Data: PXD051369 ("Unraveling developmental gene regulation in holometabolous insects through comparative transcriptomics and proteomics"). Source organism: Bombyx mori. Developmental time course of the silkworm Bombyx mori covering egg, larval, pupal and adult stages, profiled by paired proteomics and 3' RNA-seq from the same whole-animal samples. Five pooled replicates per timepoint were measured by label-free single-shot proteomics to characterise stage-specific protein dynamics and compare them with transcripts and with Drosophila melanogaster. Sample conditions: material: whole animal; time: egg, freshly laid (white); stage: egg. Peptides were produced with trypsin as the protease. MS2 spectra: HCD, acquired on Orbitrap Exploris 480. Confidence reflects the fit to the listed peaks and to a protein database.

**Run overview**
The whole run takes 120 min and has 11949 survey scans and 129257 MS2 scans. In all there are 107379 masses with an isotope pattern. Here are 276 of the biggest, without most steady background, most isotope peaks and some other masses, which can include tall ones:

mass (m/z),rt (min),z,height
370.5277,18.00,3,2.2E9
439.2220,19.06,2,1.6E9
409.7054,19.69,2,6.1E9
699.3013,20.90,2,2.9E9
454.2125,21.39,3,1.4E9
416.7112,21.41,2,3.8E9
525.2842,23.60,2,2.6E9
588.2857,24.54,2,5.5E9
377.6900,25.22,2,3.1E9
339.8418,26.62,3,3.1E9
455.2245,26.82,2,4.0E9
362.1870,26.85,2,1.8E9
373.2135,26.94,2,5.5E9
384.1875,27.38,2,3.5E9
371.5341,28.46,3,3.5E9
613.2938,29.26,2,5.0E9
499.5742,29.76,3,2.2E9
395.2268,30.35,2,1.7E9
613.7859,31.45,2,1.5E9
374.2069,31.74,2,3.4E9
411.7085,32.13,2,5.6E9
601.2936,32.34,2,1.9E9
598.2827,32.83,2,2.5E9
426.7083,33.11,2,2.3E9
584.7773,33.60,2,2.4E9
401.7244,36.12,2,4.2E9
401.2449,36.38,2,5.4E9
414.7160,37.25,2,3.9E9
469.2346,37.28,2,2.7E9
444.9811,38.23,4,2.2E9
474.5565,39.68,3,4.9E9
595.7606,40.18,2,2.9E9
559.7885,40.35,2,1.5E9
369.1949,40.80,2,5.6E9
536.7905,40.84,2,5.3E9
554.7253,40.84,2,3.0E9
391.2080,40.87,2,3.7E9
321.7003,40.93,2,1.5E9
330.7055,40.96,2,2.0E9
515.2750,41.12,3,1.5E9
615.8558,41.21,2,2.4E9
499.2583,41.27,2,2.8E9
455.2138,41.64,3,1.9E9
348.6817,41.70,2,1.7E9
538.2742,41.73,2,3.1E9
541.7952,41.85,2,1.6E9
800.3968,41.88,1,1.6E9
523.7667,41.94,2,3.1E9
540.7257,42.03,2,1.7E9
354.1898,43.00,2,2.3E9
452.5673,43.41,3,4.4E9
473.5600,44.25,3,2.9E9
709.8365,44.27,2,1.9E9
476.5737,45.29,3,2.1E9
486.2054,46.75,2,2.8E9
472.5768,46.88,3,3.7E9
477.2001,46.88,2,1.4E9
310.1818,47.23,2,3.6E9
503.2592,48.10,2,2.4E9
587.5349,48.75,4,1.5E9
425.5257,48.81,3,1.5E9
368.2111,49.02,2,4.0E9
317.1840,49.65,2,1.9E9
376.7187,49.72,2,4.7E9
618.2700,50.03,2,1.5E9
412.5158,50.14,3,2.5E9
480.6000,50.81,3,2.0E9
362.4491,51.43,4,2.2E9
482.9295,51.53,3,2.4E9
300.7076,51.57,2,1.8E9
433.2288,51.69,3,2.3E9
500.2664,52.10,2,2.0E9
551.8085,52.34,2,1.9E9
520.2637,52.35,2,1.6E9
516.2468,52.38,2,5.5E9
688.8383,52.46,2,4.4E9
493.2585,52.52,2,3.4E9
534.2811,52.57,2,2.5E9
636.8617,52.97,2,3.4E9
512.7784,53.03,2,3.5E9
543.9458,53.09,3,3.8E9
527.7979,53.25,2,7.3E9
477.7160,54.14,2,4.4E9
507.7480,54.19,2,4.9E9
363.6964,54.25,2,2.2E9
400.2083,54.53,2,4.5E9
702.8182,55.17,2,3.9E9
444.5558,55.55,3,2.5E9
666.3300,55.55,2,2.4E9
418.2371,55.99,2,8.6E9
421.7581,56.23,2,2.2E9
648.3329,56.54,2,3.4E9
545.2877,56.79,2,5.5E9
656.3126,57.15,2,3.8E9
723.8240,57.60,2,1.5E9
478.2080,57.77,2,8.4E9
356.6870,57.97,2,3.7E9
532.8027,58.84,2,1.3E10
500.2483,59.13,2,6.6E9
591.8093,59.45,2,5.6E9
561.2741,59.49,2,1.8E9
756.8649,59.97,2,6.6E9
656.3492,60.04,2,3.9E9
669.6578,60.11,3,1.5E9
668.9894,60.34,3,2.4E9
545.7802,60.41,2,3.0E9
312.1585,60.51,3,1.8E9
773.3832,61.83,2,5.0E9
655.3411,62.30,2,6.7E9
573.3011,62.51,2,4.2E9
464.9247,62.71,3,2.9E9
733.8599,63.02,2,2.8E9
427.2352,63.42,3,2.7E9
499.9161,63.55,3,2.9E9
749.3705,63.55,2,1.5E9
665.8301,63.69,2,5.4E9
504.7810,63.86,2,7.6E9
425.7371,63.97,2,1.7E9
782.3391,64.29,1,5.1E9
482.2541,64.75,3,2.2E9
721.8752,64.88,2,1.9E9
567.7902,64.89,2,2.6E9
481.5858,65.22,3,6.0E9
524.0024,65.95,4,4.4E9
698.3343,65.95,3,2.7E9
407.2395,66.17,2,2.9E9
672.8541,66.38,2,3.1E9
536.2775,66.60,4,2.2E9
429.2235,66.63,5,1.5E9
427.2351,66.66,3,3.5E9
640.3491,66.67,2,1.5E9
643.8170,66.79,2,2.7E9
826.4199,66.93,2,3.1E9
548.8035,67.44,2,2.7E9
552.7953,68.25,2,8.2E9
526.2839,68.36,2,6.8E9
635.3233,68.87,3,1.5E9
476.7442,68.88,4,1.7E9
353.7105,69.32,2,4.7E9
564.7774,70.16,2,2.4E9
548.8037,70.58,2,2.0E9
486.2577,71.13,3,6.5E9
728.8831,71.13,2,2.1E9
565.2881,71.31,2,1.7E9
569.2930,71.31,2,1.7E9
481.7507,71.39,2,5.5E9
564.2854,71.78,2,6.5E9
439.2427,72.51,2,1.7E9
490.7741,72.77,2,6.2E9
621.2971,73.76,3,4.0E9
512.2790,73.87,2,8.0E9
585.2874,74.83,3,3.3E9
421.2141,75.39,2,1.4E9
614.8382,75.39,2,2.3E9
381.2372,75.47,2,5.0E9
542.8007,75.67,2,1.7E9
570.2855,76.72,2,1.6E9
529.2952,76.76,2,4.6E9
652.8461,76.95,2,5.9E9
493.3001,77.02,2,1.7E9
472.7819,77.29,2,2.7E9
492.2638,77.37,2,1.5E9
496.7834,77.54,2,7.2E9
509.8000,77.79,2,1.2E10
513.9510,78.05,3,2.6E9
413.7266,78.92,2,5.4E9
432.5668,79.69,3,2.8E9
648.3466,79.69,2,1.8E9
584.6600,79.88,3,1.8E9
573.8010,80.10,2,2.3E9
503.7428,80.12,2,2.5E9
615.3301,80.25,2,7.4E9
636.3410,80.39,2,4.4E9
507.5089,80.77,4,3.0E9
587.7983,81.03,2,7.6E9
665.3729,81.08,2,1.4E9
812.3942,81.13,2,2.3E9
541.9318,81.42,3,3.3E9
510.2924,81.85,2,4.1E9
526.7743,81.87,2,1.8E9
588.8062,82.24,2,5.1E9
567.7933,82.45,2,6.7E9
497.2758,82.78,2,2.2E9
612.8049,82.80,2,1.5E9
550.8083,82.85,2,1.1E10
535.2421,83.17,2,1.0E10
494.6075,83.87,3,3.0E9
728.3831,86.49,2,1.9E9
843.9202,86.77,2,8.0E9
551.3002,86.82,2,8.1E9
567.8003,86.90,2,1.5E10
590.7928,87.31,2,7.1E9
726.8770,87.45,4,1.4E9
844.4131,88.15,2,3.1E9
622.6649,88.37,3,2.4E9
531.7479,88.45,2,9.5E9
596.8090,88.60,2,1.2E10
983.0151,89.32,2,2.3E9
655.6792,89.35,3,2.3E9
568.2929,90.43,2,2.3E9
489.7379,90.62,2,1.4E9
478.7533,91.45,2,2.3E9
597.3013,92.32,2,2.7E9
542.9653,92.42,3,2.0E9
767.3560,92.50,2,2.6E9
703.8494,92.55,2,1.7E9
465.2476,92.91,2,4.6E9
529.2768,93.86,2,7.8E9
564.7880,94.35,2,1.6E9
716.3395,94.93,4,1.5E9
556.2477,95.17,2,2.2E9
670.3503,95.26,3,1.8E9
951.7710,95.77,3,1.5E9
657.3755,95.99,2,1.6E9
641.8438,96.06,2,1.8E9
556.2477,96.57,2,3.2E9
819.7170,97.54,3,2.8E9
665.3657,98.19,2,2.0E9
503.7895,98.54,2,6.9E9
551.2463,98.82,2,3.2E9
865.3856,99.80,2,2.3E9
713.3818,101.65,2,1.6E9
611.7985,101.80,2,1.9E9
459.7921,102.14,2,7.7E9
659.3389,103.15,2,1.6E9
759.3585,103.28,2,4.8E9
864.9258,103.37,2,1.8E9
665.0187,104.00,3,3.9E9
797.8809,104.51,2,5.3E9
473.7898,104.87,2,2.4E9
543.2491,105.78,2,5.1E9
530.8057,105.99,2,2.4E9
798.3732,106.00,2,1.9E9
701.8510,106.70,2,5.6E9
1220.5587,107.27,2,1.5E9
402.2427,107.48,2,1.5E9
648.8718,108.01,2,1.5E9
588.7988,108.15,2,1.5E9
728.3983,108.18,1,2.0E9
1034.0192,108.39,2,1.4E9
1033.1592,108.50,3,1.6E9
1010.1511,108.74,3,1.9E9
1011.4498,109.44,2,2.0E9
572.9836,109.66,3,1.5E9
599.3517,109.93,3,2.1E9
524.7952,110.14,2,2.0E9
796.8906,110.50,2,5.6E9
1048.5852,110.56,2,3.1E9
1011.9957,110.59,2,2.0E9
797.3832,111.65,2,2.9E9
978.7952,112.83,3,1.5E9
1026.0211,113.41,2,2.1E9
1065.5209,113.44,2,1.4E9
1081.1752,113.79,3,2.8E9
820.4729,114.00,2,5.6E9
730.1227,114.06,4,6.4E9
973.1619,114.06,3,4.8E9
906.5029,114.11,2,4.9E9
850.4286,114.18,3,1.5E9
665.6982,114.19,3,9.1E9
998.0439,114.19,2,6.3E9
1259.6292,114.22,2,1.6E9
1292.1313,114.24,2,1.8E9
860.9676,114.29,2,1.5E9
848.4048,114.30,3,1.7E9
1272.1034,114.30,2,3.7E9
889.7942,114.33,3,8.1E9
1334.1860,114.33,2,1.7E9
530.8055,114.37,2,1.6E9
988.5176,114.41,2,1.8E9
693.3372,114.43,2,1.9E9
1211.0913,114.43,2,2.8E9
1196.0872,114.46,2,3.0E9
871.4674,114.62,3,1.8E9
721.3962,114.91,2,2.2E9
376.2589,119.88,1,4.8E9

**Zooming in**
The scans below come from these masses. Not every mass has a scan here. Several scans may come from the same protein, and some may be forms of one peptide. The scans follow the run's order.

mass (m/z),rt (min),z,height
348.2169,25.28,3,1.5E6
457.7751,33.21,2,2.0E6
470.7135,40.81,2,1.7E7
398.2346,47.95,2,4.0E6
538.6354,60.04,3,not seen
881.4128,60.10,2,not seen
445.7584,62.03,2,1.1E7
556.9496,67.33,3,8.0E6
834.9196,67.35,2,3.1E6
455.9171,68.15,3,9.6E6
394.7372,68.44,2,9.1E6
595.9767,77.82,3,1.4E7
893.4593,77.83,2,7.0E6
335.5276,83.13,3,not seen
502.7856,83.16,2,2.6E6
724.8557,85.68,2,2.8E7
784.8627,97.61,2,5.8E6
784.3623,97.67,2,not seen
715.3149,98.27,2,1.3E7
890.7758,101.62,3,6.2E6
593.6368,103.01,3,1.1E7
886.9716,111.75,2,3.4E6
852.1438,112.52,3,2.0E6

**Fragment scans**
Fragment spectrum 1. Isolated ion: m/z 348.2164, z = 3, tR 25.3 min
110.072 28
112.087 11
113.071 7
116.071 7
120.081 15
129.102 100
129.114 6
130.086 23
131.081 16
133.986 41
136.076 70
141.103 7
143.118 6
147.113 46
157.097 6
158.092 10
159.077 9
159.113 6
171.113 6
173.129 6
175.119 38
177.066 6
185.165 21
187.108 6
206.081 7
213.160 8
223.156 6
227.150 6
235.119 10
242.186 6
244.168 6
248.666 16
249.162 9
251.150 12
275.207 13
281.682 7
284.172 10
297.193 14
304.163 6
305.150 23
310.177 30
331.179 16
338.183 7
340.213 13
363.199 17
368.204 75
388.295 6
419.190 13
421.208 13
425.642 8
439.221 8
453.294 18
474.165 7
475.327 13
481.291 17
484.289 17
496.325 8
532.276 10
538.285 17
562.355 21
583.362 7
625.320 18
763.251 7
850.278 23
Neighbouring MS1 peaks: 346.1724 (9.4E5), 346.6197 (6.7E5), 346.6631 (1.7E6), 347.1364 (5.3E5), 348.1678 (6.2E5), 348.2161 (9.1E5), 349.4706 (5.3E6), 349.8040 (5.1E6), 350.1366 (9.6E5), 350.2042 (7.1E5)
Peaks accounted for:
147.113 y1
275.207 y2
388.295 y3
475.327 y4
562.355 y5
281.682 y5++
368.204 b4
481.291 b5
129.102 y1-H2O
130.086 y1-NH3
129.114 a1
453.294 a5
112.087 imm(R-NH3)
Putative peptide: RPGGLSSLKK
Probability: 99%
From: Nucleoporin Nup133/Nup155-like N-terminal domain-containing protein (A0A8R2R3M0)

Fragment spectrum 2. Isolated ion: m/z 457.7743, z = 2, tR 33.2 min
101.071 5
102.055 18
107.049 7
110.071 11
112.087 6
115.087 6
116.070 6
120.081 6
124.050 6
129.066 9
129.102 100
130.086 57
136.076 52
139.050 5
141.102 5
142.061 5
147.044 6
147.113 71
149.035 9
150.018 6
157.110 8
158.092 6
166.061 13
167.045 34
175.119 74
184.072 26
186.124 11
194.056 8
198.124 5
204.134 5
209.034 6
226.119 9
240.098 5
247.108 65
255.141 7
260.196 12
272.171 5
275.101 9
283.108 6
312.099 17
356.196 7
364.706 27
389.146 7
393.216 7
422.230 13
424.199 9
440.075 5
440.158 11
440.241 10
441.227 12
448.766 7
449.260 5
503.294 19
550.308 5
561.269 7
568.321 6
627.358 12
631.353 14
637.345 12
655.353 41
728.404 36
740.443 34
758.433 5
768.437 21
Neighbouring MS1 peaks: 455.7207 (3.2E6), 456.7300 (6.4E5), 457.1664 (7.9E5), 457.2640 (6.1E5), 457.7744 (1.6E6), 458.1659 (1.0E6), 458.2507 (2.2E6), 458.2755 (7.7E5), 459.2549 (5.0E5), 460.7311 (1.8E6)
Peaks accounted for:
147.113 y1
260.196 y2
568.321 b6
655.353 b7
768.437 b8
129.102 y1-H2O
130.086 y1-NH3
550.308 b6-H2O
637.345 b7-H2O
627.358 a7
740.443 a8
448.766 precursor-H2O++
449.260 precursor-NH3++
112.087 imm(R-NH3)
Putative peptide: RPGGLSSLK
Probability: 99%
From: Nucleoporin Nup133/Nup155-like N-terminal domain-containing protein (A0A8R2R3M0)

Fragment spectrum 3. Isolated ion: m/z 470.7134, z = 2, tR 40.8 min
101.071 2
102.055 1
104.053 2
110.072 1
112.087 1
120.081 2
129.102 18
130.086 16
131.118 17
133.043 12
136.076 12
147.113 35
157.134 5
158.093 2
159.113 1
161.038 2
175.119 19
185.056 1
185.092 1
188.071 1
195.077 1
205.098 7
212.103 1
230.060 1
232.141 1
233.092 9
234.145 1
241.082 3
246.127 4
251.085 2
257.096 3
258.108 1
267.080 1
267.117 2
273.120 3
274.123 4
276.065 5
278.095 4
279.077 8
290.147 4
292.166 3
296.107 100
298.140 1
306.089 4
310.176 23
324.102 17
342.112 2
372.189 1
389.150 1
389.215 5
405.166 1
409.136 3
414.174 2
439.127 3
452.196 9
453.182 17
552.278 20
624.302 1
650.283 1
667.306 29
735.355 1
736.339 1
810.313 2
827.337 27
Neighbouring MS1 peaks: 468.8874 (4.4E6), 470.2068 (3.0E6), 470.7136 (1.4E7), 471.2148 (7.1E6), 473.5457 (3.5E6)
Peaks accounted for:
175.119 y1
290.147 y2
389.215 y3
552.278 y4
667.306 y5
827.337 y6
414.174 y6++
274.123 b2
389.150 b3
158.093 y1-NH3
273.120 y2-NH3
372.189 y3-NH3
650.283 y5-NH3
810.313 y6-NH3
405.166 y6-H2O++
246.127 a2
439.127 internal C(cam)DY
112.087 imm(R-NH3)
133.043 imm(C(cam))
136.076 imm(Y)
Putative peptide: LC(cam)DYVDR
Probability: 99%
From: Nucleoporin Nup133/Nup155-like N-terminal domain-containing protein (A0A8R2R3M0)

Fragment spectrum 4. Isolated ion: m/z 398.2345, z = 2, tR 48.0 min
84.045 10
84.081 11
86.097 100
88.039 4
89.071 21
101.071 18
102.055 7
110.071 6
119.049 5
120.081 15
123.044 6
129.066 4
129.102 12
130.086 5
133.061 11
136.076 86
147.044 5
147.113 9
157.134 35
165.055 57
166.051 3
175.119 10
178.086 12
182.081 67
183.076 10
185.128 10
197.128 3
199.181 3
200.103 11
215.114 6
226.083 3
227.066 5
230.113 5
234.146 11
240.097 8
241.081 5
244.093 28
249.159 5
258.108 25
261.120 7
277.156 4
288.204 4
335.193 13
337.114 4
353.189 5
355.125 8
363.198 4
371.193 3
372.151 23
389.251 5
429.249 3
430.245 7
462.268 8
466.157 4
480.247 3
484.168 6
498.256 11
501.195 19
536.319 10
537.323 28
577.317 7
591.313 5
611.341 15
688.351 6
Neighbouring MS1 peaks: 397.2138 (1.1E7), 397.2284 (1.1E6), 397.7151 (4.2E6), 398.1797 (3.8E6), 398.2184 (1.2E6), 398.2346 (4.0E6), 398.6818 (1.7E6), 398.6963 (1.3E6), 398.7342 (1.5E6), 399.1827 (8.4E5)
Peaks accounted for:
147.113 y1
234.146 y2
335.193 y3
498.256 y4
611.341 y5
185.128 b2
129.102 y1-H2O
130.086 y1-NH3
480.247 y4-H2O
157.134 a2
84.081 imm(K-NH3)
86.097 imm(L/I)
136.076 imm(Y)
Putative peptide: ALLYTSK
Probability: 98%
From: Nucleoporin Nup133/Nup155-like N-terminal domain-containing protein (A0A8R2R3M0)

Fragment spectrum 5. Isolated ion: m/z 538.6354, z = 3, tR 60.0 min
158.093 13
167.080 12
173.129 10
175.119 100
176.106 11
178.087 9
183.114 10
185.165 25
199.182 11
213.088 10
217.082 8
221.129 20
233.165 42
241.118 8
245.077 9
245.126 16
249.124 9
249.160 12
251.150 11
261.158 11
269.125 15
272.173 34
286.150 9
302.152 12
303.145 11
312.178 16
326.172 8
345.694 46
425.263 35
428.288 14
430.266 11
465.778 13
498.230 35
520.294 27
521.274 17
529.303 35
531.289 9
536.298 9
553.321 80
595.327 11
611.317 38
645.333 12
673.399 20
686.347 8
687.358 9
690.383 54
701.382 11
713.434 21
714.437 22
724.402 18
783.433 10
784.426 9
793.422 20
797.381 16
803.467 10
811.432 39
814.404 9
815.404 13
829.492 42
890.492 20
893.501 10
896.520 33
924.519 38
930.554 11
Peaks accounted for:
175.119 y1
312.178 y2
425.263 y3
553.321 y4
690.383 y5
345.694 y5++
803.467 y6
890.492 y7
286.150 b2
498.230 b4
611.317 b5
724.402 b6
811.432 b7
924.519 b8
531.289 b9++
595.327 b10++
158.093 y1-NH3
536.298 y4-NH3
269.125 b2-NH3
793.422 b7-H2O
783.433 a7
896.520 a8
213.088 internal PD
251.150 internal LH
326.172 internal PDL
Putative peptide: ERPDLLSLHQLHR
Probability: 99%
From: Nucleoporin Nup133/Nup155-like N-terminal domain-containing protein (A0A8R2R3M0)

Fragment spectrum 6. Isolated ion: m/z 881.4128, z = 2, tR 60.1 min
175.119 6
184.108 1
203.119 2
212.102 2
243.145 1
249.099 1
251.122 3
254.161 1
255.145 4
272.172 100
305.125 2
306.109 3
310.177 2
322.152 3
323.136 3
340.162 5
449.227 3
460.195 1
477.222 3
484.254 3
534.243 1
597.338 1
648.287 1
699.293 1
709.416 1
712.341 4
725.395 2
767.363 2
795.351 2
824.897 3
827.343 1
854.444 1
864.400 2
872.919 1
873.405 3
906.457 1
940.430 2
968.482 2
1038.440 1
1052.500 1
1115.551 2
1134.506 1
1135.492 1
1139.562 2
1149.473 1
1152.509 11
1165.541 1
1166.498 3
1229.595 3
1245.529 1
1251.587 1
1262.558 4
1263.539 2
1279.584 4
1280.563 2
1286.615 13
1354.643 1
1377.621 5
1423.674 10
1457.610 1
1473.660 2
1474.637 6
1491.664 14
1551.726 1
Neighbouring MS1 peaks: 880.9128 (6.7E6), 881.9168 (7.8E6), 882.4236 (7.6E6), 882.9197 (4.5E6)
Peaks accounted for:
310.177 y2
1139.562 y10
1354.643 y12
906.457 y8-NH3
251.122 a2
Putative peptide: FMQSQSEQTGDVIYK at M+1
Probability: 55%
Other contenders: another sequence or form [45%]
From: Nucleoporin Nup133/Nup155-like N-terminal domain-containing protein (A0A8R2R3M0), if the peptide is right

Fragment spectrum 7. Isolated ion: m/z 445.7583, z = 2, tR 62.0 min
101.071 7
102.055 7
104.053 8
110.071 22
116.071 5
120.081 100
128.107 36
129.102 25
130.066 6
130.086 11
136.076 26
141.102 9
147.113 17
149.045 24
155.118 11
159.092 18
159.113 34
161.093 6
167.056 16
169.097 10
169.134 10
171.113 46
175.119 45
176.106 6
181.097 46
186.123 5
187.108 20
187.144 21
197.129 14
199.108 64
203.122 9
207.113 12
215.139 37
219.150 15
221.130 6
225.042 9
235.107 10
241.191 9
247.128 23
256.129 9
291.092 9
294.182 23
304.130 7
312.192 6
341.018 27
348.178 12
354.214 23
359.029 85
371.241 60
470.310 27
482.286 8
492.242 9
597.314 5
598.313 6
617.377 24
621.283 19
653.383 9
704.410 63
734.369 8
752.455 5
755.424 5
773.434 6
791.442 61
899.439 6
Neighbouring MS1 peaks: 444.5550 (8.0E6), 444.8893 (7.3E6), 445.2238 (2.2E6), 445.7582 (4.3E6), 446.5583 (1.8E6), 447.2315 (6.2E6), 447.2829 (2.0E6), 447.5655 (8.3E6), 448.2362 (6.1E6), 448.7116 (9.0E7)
Peaks accounted for:
175.119 y1
371.241 y3
470.310 y4
617.377 y5
704.410 y6
791.442 y7
187.108 b2
354.214 y3-NH3
773.434 y7-H2O
169.097 b2-H2O
256.129 b3-H2O
159.113 a2
120.081 imm(F)
Putative peptide: VSSFVPVR
Probability: 99%
From: Nucleoporin Nup133/Nup155-like N-terminal domain-containing protein (A0A8R2R3M0)

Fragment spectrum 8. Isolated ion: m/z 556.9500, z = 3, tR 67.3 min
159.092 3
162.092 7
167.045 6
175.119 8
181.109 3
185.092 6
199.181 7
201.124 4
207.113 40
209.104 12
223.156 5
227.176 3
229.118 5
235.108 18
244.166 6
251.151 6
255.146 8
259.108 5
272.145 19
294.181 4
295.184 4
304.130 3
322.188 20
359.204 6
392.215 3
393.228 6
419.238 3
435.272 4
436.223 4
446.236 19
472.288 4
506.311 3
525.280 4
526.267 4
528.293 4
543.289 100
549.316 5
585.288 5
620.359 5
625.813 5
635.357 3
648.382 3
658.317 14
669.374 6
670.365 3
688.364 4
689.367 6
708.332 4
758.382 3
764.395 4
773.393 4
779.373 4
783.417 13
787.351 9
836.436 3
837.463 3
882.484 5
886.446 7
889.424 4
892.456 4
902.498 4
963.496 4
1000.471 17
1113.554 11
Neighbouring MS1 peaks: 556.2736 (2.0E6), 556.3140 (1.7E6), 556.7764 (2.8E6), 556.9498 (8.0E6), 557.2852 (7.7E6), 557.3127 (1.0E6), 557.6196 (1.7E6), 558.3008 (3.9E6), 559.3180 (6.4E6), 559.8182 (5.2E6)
Peaks accounted for:
175.119 y1
359.204 y3
446.236 y4
543.289 y5
272.145 y5++
658.317 y6
787.351 y7
1000.471 y9
1113.554 y10
625.813 y11++
235.108 b2
669.374 b6
783.417 b7
392.215 b7++
882.484 b8
255.146 y2-NH3
525.280 y5-H2O
526.267 y5-NH3
207.113 a2
181.109 internal AH-CO
185.092 internal PS
201.124 internal VE-CO
209.104 internal AH
223.156 internal HI-CO
229.118 internal VE
251.151 internal HI
322.188 internal IAH
393.228 internal AIAH
435.272 internal IAHI
Putative peptide: YAIAHINVEDPSSPR
Probability: 99%
From: Nucleoporin Nup133/Nup155-like N-terminal domain-containing protein (A0A8R2R3M0)

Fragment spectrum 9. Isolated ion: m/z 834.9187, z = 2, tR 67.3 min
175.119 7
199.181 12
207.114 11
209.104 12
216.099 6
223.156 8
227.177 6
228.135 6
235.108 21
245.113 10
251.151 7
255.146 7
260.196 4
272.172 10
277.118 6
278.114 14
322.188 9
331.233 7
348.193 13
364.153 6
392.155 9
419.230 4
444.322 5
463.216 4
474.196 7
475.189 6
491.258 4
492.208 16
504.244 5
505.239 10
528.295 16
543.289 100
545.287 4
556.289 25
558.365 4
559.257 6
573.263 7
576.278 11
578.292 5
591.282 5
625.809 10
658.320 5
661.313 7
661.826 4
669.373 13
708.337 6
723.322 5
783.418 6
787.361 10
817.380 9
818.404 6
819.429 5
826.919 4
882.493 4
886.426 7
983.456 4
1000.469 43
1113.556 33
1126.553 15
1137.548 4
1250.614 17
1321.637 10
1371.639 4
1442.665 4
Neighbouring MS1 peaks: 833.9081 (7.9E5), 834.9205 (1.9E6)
The same neutral mass as scan 8, in a different charge state and at about the same time. Shared peaks include scan 8's b8, y1, y5, y6, y7, y9, y10 and y11++.
Peaks accounted for:
175.119 y1
272.172 y2
543.289 y5
658.320 y6
787.361 y7
886.426 y8
1000.469 y9
1113.556 y10
1250.614 y11
625.809 y11++
235.108 b2
348.193 b3
419.230 b4
556.289 b5
669.373 b6
783.418 b7
882.493 b8
1126.553 b10
255.146 y2-NH3
207.114 a2
528.295 a5
209.104 internal AH
223.156 internal HI-CO
228.135 internal IN
251.151 internal HI
322.188 internal IAH
Putative peptide: YAIAHINVEDPSSPR
Probability: 99%
From: Nucleoporin Nup133/Nup155-like N-terminal domain-containing protein (A0A8R2R3M0)

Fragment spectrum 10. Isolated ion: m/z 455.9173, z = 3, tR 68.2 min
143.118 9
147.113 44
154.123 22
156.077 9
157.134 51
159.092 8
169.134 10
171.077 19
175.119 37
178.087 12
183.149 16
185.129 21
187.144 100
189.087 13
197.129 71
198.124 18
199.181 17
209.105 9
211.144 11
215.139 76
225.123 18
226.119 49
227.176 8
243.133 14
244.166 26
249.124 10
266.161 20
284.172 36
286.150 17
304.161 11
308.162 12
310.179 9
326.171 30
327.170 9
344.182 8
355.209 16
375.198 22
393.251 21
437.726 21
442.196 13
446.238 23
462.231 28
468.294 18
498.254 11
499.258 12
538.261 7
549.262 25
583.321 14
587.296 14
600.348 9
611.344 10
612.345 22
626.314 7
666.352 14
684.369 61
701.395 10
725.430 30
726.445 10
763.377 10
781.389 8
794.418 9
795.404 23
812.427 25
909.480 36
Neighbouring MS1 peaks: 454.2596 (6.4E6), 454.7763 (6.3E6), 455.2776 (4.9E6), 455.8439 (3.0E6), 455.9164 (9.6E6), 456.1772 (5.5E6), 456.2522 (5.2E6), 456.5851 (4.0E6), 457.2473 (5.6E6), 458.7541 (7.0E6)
Peaks accounted for:
147.113 y1
284.172 y2
355.209 y3
468.294 y4
583.321 y5
684.369 y6
812.427 y7
909.480 y8
243.133 b2
344.182 b3
266.161 y2-H2O
666.352 y6-H2O
794.418 y7-H2O
795.404 y7-NH3
446.238 y8-H2O++
225.123 b2-H2O
326.171 b3-H2O
215.139 a2
327.170 internal PQT
442.196 internal PQTD
626.314 internal PQTDLA
Putative peptide: ELTLPQTDLAHK
Probability: 99%
From: Nucleoporin Nup133/Nup155-like N-terminal domain-containing protein (A0A8R2R3M0)

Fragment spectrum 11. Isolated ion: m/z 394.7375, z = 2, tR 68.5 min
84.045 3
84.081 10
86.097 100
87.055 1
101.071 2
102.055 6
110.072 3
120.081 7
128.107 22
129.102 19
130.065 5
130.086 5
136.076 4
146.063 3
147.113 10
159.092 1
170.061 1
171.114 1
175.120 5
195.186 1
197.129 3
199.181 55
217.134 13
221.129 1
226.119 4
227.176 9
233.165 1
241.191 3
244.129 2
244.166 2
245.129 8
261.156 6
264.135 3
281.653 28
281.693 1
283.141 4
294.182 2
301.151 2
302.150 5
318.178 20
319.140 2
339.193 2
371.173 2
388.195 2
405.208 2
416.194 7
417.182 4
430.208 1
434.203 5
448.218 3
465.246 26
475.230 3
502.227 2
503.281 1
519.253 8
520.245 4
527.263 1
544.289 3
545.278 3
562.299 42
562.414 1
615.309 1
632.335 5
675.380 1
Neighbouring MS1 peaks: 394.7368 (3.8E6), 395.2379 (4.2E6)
Peaks accounted for:
147.113 y1
261.156 y2
318.178 y3
465.246 y4
562.299 y5
281.653 y5++
675.380 y6
227.176 b2
129.102 y1-H2O
130.086 y1-NH3
244.129 y2-NH3
301.151 y3-NH3
448.218 y4-NH3
545.278 y5-NH3
199.181 a2
217.134 internal PF-CO
245.129 internal PF
302.150 internal PFG
319.140 internal FGN
416.194 internal PFGN
84.081 imm(K-NH3)
86.097 imm(L/I)
87.055 imm(N)
120.081 imm(F)
Putative peptide: LLPFGNK
Probability: 99%
From: Nucleoporin Nup133/Nup155-like N-terminal domain-containing protein (A0A8R2R3M0)

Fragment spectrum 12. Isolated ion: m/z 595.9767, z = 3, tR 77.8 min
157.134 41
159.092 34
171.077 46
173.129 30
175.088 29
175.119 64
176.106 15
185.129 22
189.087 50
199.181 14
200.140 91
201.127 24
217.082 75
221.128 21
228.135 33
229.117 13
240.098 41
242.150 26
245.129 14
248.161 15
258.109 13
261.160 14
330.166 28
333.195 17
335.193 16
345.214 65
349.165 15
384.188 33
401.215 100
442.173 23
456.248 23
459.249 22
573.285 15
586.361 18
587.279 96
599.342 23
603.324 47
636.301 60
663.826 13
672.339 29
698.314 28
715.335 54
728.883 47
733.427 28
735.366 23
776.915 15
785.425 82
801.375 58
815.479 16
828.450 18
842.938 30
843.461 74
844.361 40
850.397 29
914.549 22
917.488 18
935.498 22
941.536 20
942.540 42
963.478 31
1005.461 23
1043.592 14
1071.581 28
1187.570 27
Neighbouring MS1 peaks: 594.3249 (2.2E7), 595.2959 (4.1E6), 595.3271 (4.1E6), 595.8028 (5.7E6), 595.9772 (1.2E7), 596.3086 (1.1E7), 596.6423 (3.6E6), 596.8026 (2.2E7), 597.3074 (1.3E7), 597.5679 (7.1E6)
Peaks accounted for:
175.119 y1
401.215 y3
587.279 y5
715.335 y6
1187.570 y10
672.339 y11++
728.883 y12++
785.425 y13++
842.938 y14++
217.082 b2
330.166 b3
942.540 b8
1071.581 b9
384.188 y3-NH3
698.314 y6-NH3
349.165 y6-H2O++
663.826 y11-NH3++
776.915 y13-NH3++
189.087 a2
914.549 a8
1043.592 a9
229.117 internal DL
240.098 internal EQ-H2O
245.129 internal PF
258.109 internal EQ
Putative peptide: TDLIRPFVEQGEPER
Probability: 99%
From: Nucleoporin Nup133/Nup155-like N-terminal domain-containing protein (A0A8R2R3M0)

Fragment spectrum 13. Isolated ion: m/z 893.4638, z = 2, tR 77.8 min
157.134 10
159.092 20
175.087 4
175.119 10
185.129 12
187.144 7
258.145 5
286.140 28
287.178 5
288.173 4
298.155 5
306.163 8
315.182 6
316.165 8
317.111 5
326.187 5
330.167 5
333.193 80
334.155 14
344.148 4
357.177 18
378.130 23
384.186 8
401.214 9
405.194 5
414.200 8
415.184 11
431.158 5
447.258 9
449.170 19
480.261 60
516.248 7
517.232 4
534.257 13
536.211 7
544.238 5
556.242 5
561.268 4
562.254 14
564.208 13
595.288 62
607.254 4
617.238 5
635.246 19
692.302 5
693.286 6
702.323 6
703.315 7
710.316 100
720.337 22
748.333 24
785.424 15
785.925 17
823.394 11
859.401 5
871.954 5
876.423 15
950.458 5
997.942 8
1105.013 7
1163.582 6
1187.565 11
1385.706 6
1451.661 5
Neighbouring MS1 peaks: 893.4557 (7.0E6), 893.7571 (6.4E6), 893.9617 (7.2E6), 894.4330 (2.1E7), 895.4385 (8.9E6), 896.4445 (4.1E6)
Same neutral mass as scan 12, in a different charge state and at about the same time. Shared peaks include that scan's b3, y1, y3, y10 and y13++.
Peaks accounted for:
175.119 y1
401.214 y3
1187.565 y10
785.424 y13++
330.167 b3
1385.706 b12
384.186 y3-NH3
785.925 y13++ isotope
Putative peptide: TDLIRPFVEQGEPER
Probability: 90%
From: Nucleoporin Nup133/Nup155-like N-terminal domain-containing protein (A0A8R2R3M0)

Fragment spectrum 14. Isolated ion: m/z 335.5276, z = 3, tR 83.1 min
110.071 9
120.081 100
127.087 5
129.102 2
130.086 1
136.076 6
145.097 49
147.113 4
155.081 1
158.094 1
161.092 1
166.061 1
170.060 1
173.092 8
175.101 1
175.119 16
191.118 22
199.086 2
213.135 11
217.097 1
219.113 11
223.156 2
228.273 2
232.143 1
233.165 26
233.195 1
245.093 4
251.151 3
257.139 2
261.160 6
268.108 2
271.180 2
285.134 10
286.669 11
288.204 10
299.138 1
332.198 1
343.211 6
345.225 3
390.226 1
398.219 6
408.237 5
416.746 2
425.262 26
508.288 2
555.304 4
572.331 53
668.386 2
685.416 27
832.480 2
Peaks accounted for:
175.119 y1
288.204 y2
425.262 y3
213.135 y3++
572.331 y4
286.669 y4++
685.416 y5
343.211 y5++
832.480 y6
416.746 y6++
173.092 b2
158.094 y1-NH3
271.180 y2-NH3
408.237 y3-NH3
555.304 y4-NH3
668.386 y5-NH3
155.081 b2-H2O
145.097 a2
191.118 internal AF-CO
219.113 internal AF
223.156 internal HL-CO
233.165 internal FL-CO
251.151 internal HL
257.139 internal FH-CO
261.160 internal FL
285.134 internal FH
332.198 internal AFL
398.219 internal LFH
110.071 imm(H)
120.081 imm(F)
Putative peptide: TAFLFHLR
Probability: 99%
From: Nucleoporin Nup133/Nup155-like N-terminal domain-containing protein (A0A8R2R3M0)

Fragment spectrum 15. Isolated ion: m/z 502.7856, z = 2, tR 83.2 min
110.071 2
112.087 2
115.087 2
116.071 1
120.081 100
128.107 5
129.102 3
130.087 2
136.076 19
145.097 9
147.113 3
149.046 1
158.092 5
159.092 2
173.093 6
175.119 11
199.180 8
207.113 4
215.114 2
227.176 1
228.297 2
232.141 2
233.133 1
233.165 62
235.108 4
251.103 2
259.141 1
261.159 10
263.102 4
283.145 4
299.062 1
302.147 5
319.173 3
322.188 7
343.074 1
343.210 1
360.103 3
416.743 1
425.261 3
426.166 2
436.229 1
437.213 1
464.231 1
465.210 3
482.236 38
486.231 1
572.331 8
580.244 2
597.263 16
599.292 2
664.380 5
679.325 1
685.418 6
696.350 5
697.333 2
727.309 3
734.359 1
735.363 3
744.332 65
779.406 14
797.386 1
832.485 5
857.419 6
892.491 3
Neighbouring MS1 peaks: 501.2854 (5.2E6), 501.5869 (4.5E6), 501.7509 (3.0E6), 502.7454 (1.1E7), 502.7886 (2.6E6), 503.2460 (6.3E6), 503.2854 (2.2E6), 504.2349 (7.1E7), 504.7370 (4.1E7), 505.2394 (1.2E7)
Same neutral mass as scan 14, in a different charge state and at about the same time. The peaks in common include scan 14's b2, y1, y3, y4, y5, y5++, y6 and y6++.
Peaks accounted for:
175.119 y1
425.261 y3
572.331 y4
685.418 y5
343.210 y5++
832.485 y6
416.743 y6++
173.093 b2
158.092 y1-NH3
302.147 b3-H2O
145.097 a2
110.071 imm(H)
112.087 imm(R-NH3)
120.081 imm(F)
Putative peptide: TAFLFHLR
Probability: 98%
From: Nucleoporin Nup133/Nup155-like N-terminal domain-containing protein (A0A8R2R3M0)

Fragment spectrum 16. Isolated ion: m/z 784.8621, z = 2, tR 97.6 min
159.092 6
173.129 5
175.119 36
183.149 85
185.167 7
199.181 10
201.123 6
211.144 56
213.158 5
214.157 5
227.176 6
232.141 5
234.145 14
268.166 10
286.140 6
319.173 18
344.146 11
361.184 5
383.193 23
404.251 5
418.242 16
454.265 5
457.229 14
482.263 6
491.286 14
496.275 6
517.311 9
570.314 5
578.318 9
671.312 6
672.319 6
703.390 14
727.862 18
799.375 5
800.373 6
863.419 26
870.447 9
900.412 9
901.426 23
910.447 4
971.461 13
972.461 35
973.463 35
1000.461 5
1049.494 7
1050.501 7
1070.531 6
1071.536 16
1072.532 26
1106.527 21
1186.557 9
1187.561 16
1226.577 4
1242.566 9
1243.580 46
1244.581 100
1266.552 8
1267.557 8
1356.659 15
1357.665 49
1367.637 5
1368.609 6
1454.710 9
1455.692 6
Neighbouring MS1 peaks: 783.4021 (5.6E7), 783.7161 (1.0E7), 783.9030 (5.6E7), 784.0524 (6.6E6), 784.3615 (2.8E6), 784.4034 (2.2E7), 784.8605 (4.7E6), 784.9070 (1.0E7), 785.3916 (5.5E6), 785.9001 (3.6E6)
Peaks accounted for:
175.119 y1
232.141 y2
319.173 y3
418.242 y4
517.311 y5
703.390 y6
863.419 y7
1049.494 y8
1106.527 y9
1266.552 y10
201.123 b2
173.129 a2
159.092 imm(W)
1050.501 y8 isotope
1267.557 y10 isotope
Putative peptide: LSTC(cam)GWC(cam)WVVSGR at M+1
Probability: 99%
From: Nucleoporin Nup133/Nup155-like N-terminal domain-containing protein (A0A8R2R3M0)

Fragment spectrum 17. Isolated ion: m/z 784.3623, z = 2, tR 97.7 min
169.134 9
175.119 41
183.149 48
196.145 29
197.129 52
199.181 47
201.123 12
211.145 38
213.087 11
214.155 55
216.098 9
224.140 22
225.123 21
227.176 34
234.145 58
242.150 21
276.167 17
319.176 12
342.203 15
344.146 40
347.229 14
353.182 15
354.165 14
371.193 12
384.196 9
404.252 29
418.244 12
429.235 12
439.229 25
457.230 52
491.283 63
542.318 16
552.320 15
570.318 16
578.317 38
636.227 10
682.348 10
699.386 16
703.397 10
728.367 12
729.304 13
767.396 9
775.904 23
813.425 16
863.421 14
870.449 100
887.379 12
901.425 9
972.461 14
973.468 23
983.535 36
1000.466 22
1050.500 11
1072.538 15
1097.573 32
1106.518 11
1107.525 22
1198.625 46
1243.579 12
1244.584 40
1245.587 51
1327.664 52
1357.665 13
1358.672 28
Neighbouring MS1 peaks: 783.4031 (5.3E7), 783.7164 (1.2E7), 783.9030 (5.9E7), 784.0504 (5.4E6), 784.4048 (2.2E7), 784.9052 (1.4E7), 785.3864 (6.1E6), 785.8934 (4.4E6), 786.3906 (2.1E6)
Peaks accounted for:
175.119 y1
319.176 y3
418.244 y4
703.397 y6
863.421 y7
1106.518 y9
201.123 b2
Putative peptide: LSTC(cam)GWC(cam)WVVSGR
Probability: 90%
From: Nucleoporin Nup133/Nup155-like N-terminal domain-containing protein (A0A8R2R3M0)
Probable co-eluting peptide: QLETNLGNFLYTR/2 at m/z 784.91, with b2 242.150, y2 276.167, b3 371.193, y3 439.229, y5 699.386, y6 813.425, y7 870.449, y8 983.535, y9 1097.573, y10 1198.625, y11 1327.664

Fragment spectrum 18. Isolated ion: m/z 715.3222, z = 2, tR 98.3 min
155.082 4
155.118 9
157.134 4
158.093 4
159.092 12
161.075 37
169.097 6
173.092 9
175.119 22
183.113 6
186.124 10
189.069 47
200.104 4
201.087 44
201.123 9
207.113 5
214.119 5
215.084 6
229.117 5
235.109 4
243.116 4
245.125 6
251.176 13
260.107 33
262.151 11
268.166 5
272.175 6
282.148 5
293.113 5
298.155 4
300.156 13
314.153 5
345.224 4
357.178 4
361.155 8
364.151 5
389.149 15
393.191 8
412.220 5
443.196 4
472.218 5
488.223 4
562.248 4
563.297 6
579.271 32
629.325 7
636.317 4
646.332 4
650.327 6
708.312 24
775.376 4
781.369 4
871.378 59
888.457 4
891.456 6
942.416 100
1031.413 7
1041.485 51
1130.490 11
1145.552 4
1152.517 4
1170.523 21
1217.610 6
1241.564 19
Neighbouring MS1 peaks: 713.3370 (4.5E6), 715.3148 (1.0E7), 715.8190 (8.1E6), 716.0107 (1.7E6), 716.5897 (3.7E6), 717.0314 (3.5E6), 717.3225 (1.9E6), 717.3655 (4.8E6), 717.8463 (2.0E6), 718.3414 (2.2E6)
Peaks accounted for:
175.119 y1
262.151 y2
393.191 y3
579.271 y4
708.312 y5
871.378 y6
942.416 y7
1041.485 y8
1170.523 y9
1241.564 y10
189.069 b2
260.107 b3
389.149 b4
488.223 b5
158.093 y1-NH3
245.125 y2-NH3
562.248 y4-NH3
1152.517 y9-H2O
161.075 a2
361.155 a4
173.092 internal AE-CO
201.087 internal AE
201.123 internal EV-CO
207.113 internal AY-CO
229.117 internal EV
235.109 internal AY
293.113 internal YE
300.156 internal AEV
364.151 internal AYE
159.092 imm(W)
Putative peptide: GMAEVAYEWMSR
Probability: 90%
From: Nucleoporin Nup133/Nup155-like N-terminal domain-containing protein (A0A8R2R3M0)

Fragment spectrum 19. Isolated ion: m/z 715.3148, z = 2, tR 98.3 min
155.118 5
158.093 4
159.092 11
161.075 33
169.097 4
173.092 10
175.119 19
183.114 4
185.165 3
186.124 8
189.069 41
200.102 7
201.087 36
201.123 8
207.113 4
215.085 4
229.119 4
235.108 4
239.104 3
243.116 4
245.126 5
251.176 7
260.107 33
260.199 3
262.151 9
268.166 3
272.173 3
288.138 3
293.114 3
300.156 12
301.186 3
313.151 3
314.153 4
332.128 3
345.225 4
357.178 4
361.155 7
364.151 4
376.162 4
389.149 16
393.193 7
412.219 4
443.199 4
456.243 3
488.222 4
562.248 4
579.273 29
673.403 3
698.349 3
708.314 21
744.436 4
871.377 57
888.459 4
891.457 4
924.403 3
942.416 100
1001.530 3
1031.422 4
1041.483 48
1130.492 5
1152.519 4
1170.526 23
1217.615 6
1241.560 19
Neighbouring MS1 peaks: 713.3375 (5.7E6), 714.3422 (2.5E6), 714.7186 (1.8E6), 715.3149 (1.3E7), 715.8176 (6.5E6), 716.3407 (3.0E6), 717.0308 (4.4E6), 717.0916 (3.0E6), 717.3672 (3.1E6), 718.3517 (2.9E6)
The same precursor as scan 18 and at about the same time. Recurring here: scan 18's y3, y4, y5, y6, y7, y8, y9 and y10.
Peaks accounted for:
175.119 y1
262.151 y2
393.193 y3
579.273 y4
708.314 y5
871.377 y6
942.416 y7
1041.483 y8
1170.526 y9
1241.560 y10
189.069 b2
260.107 b3
389.149 b4
488.222 b5
158.093 y1-NH3
245.126 y2-NH3
376.162 y3-NH3
562.248 y4-NH3
924.403 y7-H2O
1152.519 y9-H2O
161.075 a2
361.155 a4
173.092 internal AE-CO
201.087 internal AE
201.123 internal EV-CO
207.113 internal AY-CO
229.119 internal EV
235.108 internal AY
293.114 internal YE
300.156 internal AEV
332.128 internal MAE
364.151 internal AYE
159.092 imm(W)
Putative peptide: GMAEVAYEWMSR
Probability: 99%
From: Nucleoporin Nup133/Nup155-like N-terminal domain-containing protein (A0A8R2R3M0)

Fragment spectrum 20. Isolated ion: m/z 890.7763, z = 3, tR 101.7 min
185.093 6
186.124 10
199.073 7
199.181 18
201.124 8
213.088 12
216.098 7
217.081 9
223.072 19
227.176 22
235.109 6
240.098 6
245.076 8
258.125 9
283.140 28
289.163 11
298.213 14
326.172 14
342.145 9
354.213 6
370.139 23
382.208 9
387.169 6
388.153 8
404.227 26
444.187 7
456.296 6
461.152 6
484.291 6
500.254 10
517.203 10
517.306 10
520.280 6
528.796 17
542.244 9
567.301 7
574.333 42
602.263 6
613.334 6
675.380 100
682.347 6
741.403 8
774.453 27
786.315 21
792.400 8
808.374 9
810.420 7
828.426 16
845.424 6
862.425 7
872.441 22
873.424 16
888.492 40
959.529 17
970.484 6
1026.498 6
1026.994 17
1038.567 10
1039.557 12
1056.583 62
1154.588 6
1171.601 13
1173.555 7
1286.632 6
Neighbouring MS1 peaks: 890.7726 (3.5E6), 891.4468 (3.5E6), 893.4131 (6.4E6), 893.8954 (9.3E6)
Peaks accounted for:
404.227 y4
517.306 y5
574.333 y6
675.380 y7
774.453 y8
888.492 y9
959.529 y10
1056.583 y11
528.796 y11++
1171.601 y12
227.176 b2
298.213 b3
484.291 b4
613.334 b5
741.403 b6
828.426 b7
1038.567 b9
1039.557 y11-NH3
520.280 y11-NH3++
1154.588 y12-NH3
810.420 b7-H2O
199.181 a2
456.296 a4
185.093 internal SP
199.073 internal DT-H2O
201.124 internal VT
213.088 internal DP
216.098 internal QS
217.081 internal DT
245.076 internal DE
258.125 internal AW
283.140 internal PAN
326.172 internal PID
382.208 internal PANV
387.169 internal AWE
444.187 internal WEQ
461.152 internal DTDE
500.254 internal LAWE
542.244 internal PIDTD
Putative peptide: ILAWEQSPIDTDEDPANVTGISAAR at M+1
Probability: 99%
From: Nucleoporin Nup133/Nup155-like N-terminal domain-containing protein (A0A8R2R3M0)

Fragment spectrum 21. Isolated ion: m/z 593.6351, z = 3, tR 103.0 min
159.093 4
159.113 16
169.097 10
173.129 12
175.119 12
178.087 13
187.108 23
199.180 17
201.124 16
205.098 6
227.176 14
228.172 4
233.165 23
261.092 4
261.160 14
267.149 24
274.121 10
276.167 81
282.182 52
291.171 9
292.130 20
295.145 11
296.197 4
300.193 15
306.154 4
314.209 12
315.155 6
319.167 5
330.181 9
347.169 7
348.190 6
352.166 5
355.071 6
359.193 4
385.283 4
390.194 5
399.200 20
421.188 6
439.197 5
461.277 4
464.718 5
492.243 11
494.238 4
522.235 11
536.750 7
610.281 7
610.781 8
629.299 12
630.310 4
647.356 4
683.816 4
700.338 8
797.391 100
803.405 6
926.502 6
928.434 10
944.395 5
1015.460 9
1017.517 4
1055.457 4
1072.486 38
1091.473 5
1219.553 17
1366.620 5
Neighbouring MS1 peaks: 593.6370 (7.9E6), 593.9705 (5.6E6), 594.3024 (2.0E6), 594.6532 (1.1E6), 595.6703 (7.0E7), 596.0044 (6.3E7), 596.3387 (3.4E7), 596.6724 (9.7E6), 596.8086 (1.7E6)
Peaks accounted for:
175.119 y1
276.167 y2
492.243 y4
629.299 y5
315.155 y5++
700.338 y6
797.391 y7
399.200 y7++
928.434 y8
464.718 y8++
1015.460 y9
1072.486 y10
536.750 y10++
1219.553 y11
610.281 y11++
1366.620 y12
683.816 y12++
187.108 b2
300.193 b3
390.194 y7-H2O++
1055.457 y10-NH3
169.097 b2-H2O
282.182 b3-H2O
159.113 a2
173.129 internal SL-CO
199.180 internal LL-CO
201.124 internal SL
205.098 internal FG
227.176 internal LL
233.165 internal LF-CO
261.160 internal LF
267.149 internal FF-CO
274.121 internal FGS-H2O
292.130 internal FGS
295.145 internal FF
296.197 internal SLL-H2O
306.154 internal PAH
314.209 internal SLL
352.166 internal FFG
439.197 internal FFGS
461.277 internal SLLF
522.235 internal PAHTD
610.781 y11++ isotope
Putative peptide: VSLLFFGSMPAHTDTR
Probability: 99%
From: Nucleoporin Nup133/Nup155-like N-terminal domain-containing protein (A0A8R2R3M0)

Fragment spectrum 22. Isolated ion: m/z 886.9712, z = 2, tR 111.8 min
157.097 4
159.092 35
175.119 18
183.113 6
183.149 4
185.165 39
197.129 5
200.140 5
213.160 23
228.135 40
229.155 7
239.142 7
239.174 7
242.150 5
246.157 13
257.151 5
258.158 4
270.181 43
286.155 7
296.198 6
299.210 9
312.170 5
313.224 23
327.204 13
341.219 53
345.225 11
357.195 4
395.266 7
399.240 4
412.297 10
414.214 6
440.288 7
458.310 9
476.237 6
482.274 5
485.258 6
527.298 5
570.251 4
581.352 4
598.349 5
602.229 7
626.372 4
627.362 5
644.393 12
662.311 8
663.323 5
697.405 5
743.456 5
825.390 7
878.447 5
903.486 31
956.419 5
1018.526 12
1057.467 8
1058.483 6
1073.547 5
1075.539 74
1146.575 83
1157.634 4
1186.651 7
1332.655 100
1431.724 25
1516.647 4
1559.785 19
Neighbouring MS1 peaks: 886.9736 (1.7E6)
Peaks accounted for:
175.119 y1
246.157 y2
345.225 y3
458.310 y4
644.393 y5
743.456 y6
903.486 y7
1075.539 y9
1146.575 y10
1332.655 y11
1431.724 y12
1559.785 y14
213.160 b2
270.181 b3
341.219 b4
440.288 b5
626.372 b6
697.405 b7
627.362 y5-NH3
185.165 a2
313.224 a4
157.097 internal VG
228.135 internal VGA
286.155 internal VW
327.204 internal VGAV
357.195 internal AVW
399.240 internal VWL
414.214 internal GAVW
159.092 imm(W)
Putative peptide: LVGAVWAGDC(cam)VWLVAR at M+1
Probability: 99%
From: Nucleoporin Nup133/Nup155-like N-terminal domain-containing protein (A0A8R2R3M0)

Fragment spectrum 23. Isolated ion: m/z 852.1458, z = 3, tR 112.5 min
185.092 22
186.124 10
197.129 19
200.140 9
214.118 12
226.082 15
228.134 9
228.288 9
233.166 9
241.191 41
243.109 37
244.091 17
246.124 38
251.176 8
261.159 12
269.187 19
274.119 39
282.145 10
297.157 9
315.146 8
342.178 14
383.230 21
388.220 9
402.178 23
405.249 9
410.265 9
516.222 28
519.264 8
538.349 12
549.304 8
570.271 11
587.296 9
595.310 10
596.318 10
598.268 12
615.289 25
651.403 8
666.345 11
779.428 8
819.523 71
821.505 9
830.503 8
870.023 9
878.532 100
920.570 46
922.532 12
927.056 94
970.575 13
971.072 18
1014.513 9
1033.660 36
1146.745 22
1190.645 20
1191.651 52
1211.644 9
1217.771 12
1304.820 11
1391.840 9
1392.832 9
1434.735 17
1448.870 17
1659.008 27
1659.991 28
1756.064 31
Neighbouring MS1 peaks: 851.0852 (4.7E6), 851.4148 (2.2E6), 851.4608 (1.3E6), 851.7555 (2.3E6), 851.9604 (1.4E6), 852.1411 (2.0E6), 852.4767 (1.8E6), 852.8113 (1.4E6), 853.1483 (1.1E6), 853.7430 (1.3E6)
Peaks accounted for:
538.349 y4
819.523 y7
410.265 y7++
920.570 y8
1033.660 y9
1146.745 y10
1217.771 y11
1304.820 y12
1391.840 y13
1448.870 y14
1659.008 y16
1756.064 y17
878.532 y17++
927.056 y18++
970.575 y19++
274.119 b2
402.178 b3
516.222 b4
615.289 b5
1190.645 b23++
870.023 y17-NH3++
598.268 b5-NH3
246.124 a2
587.296 a5
185.092 internal SP
186.124 internal NV-CO
214.118 internal NV
243.109 internal QN
282.145 internal SPP
315.146 internal WQ
342.178 internal QNV
383.230 internal LTPA
405.249 internal PPPL
549.304 internal PPPLGS
971.072 y19++ isotope
1392.832 y13 isotope
Putative peptide: SWQNVSPPPLGSSALLTPALHLIR
Probability: 99%
From: Nucleoporin Nup133/Nup155-like N-terminal domain-containing protein (A0A8R2R3M0)

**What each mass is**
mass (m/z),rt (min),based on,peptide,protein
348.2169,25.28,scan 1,RPGGLSSLKK,Nucleoporin Nup133/Nup155-like N-terminal domain-containing protein (A0A8R2R3M0)
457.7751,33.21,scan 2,RPGGLSSLK,Nucleoporin Nup133/Nup155-like N-terminal domain-containing protein (A0A8R2R3M0)
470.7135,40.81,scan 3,LC(cam)DYVDR,Nucleoporin Nup133/Nup155-like N-terminal domain-containing protein (A0A8R2R3M0)
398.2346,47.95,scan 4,ALLYTSK,Nucleoporin Nup133/Nup155-like N-terminal domain-containing protein (A0A8R2R3M0)
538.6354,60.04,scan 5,ERPDLLSLHQLHR,Nucleoporin Nup133/Nup155-like N-terminal domain-containing protein (A0A8R2R3M0)
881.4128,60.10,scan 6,FMQSQSEQTGDVIYK at M+1 (uncertain),"Nucleoporin Nup133/Nup155-like N-terminal domain-containing protein (A0A8R2R3M0), if the peptide is right"
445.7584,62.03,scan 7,VSSFVPVR,Nucleoporin Nup133/Nup155-like N-terminal domain-containing protein (A0A8R2R3M0)
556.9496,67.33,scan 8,YAIAHINVEDPSSPR,Nucleoporin Nup133/Nup155-like N-terminal domain-containing protein (A0A8R2R3M0)
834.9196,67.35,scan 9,YAIAHINVEDPSSPR,Nucleoporin Nup133/Nup155-like N-terminal domain-containing protein (A0A8R2R3M0)
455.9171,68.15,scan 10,ELTLPQTDLAHK,Nucleoporin Nup133/Nup155-like N-terminal domain-containing protein (A0A8R2R3M0)
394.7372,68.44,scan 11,LLPFGNK,Nucleoporin Nup133/Nup155-like N-terminal domain-containing protein (A0A8R2R3M0)
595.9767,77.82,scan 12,TDLIRPFVEQGEPER,Nucleoporin Nup133/Nup155-like N-terminal domain-containing protein (A0A8R2R3M0)
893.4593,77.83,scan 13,TDLIRPFVEQGEPER,Nucleoporin Nup133/Nup155-like N-terminal domain-containing protein (A0A8R2R3M0)
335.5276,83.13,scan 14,TAFLFHLR,Nucleoporin Nup133/Nup155-like N-terminal domain-containing protein (A0A8R2R3M0)
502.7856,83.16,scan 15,TAFLFHLR,Nucleoporin Nup133/Nup155-like N-terminal domain-containing protein (A0A8R2R3M0)
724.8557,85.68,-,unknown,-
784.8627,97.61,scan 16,LSTC(cam)GWC(cam)WVVSGR at M+1,Nucleoporin Nup133/Nup155-like N-terminal domain-containing protein (A0A8R2R3M0)
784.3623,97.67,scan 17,LSTC(cam)GWC(cam)WVVSGR,Nucleoporin Nup133/Nup155-like N-terminal domain-containing protein (A0A8R2R3M0)
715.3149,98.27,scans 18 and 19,GMAEVAYEWMSR,Nucleoporin Nup133/Nup155-like N-terminal domain-containing protein (A0A8R2R3M0)
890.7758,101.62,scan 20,ILAWEQSPIDTDEDPANVTGISAAR at M+1,Nucleoporin Nup133/Nup155-like N-terminal domain-containing protein (A0A8R2R3M0)
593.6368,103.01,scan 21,VSLLFFGSMPAHTDTR,Nucleoporin Nup133/Nup155-like N-terminal domain-containing protein (A0A8R2R3M0)
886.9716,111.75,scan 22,LVGAVWAGDC(cam)VWLVAR at M+1,Nucleoporin Nup133/Nup155-like N-terminal domain-containing protein (A0A8R2R3M0)
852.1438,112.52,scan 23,SWQNVSPPPLGSSALLTPALHLIR,Nucleoporin Nup133/Nup155-like N-terminal domain-containing protein (A0A8R2R3M0)

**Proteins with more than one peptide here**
- Scans 1, 2, 3, 4, 5, 7, 8, 9, 10, 11, 12, 13, 14, 15, 16, 17, 18, 19, 20, 21, 22 and 23: 17 peptides of Nucleoporin Nup133/Nup155-like N-terminal domain-containing protein (A0A8R2R3M0). These scans cover residues 25-34, 85-97, 99-135, 238-269, 340-362, 374-387, 483-490, 708-731, 776-790, 817-823, 828-839 and 865-877 of its 1090 residues. Scan 6 may belong here too.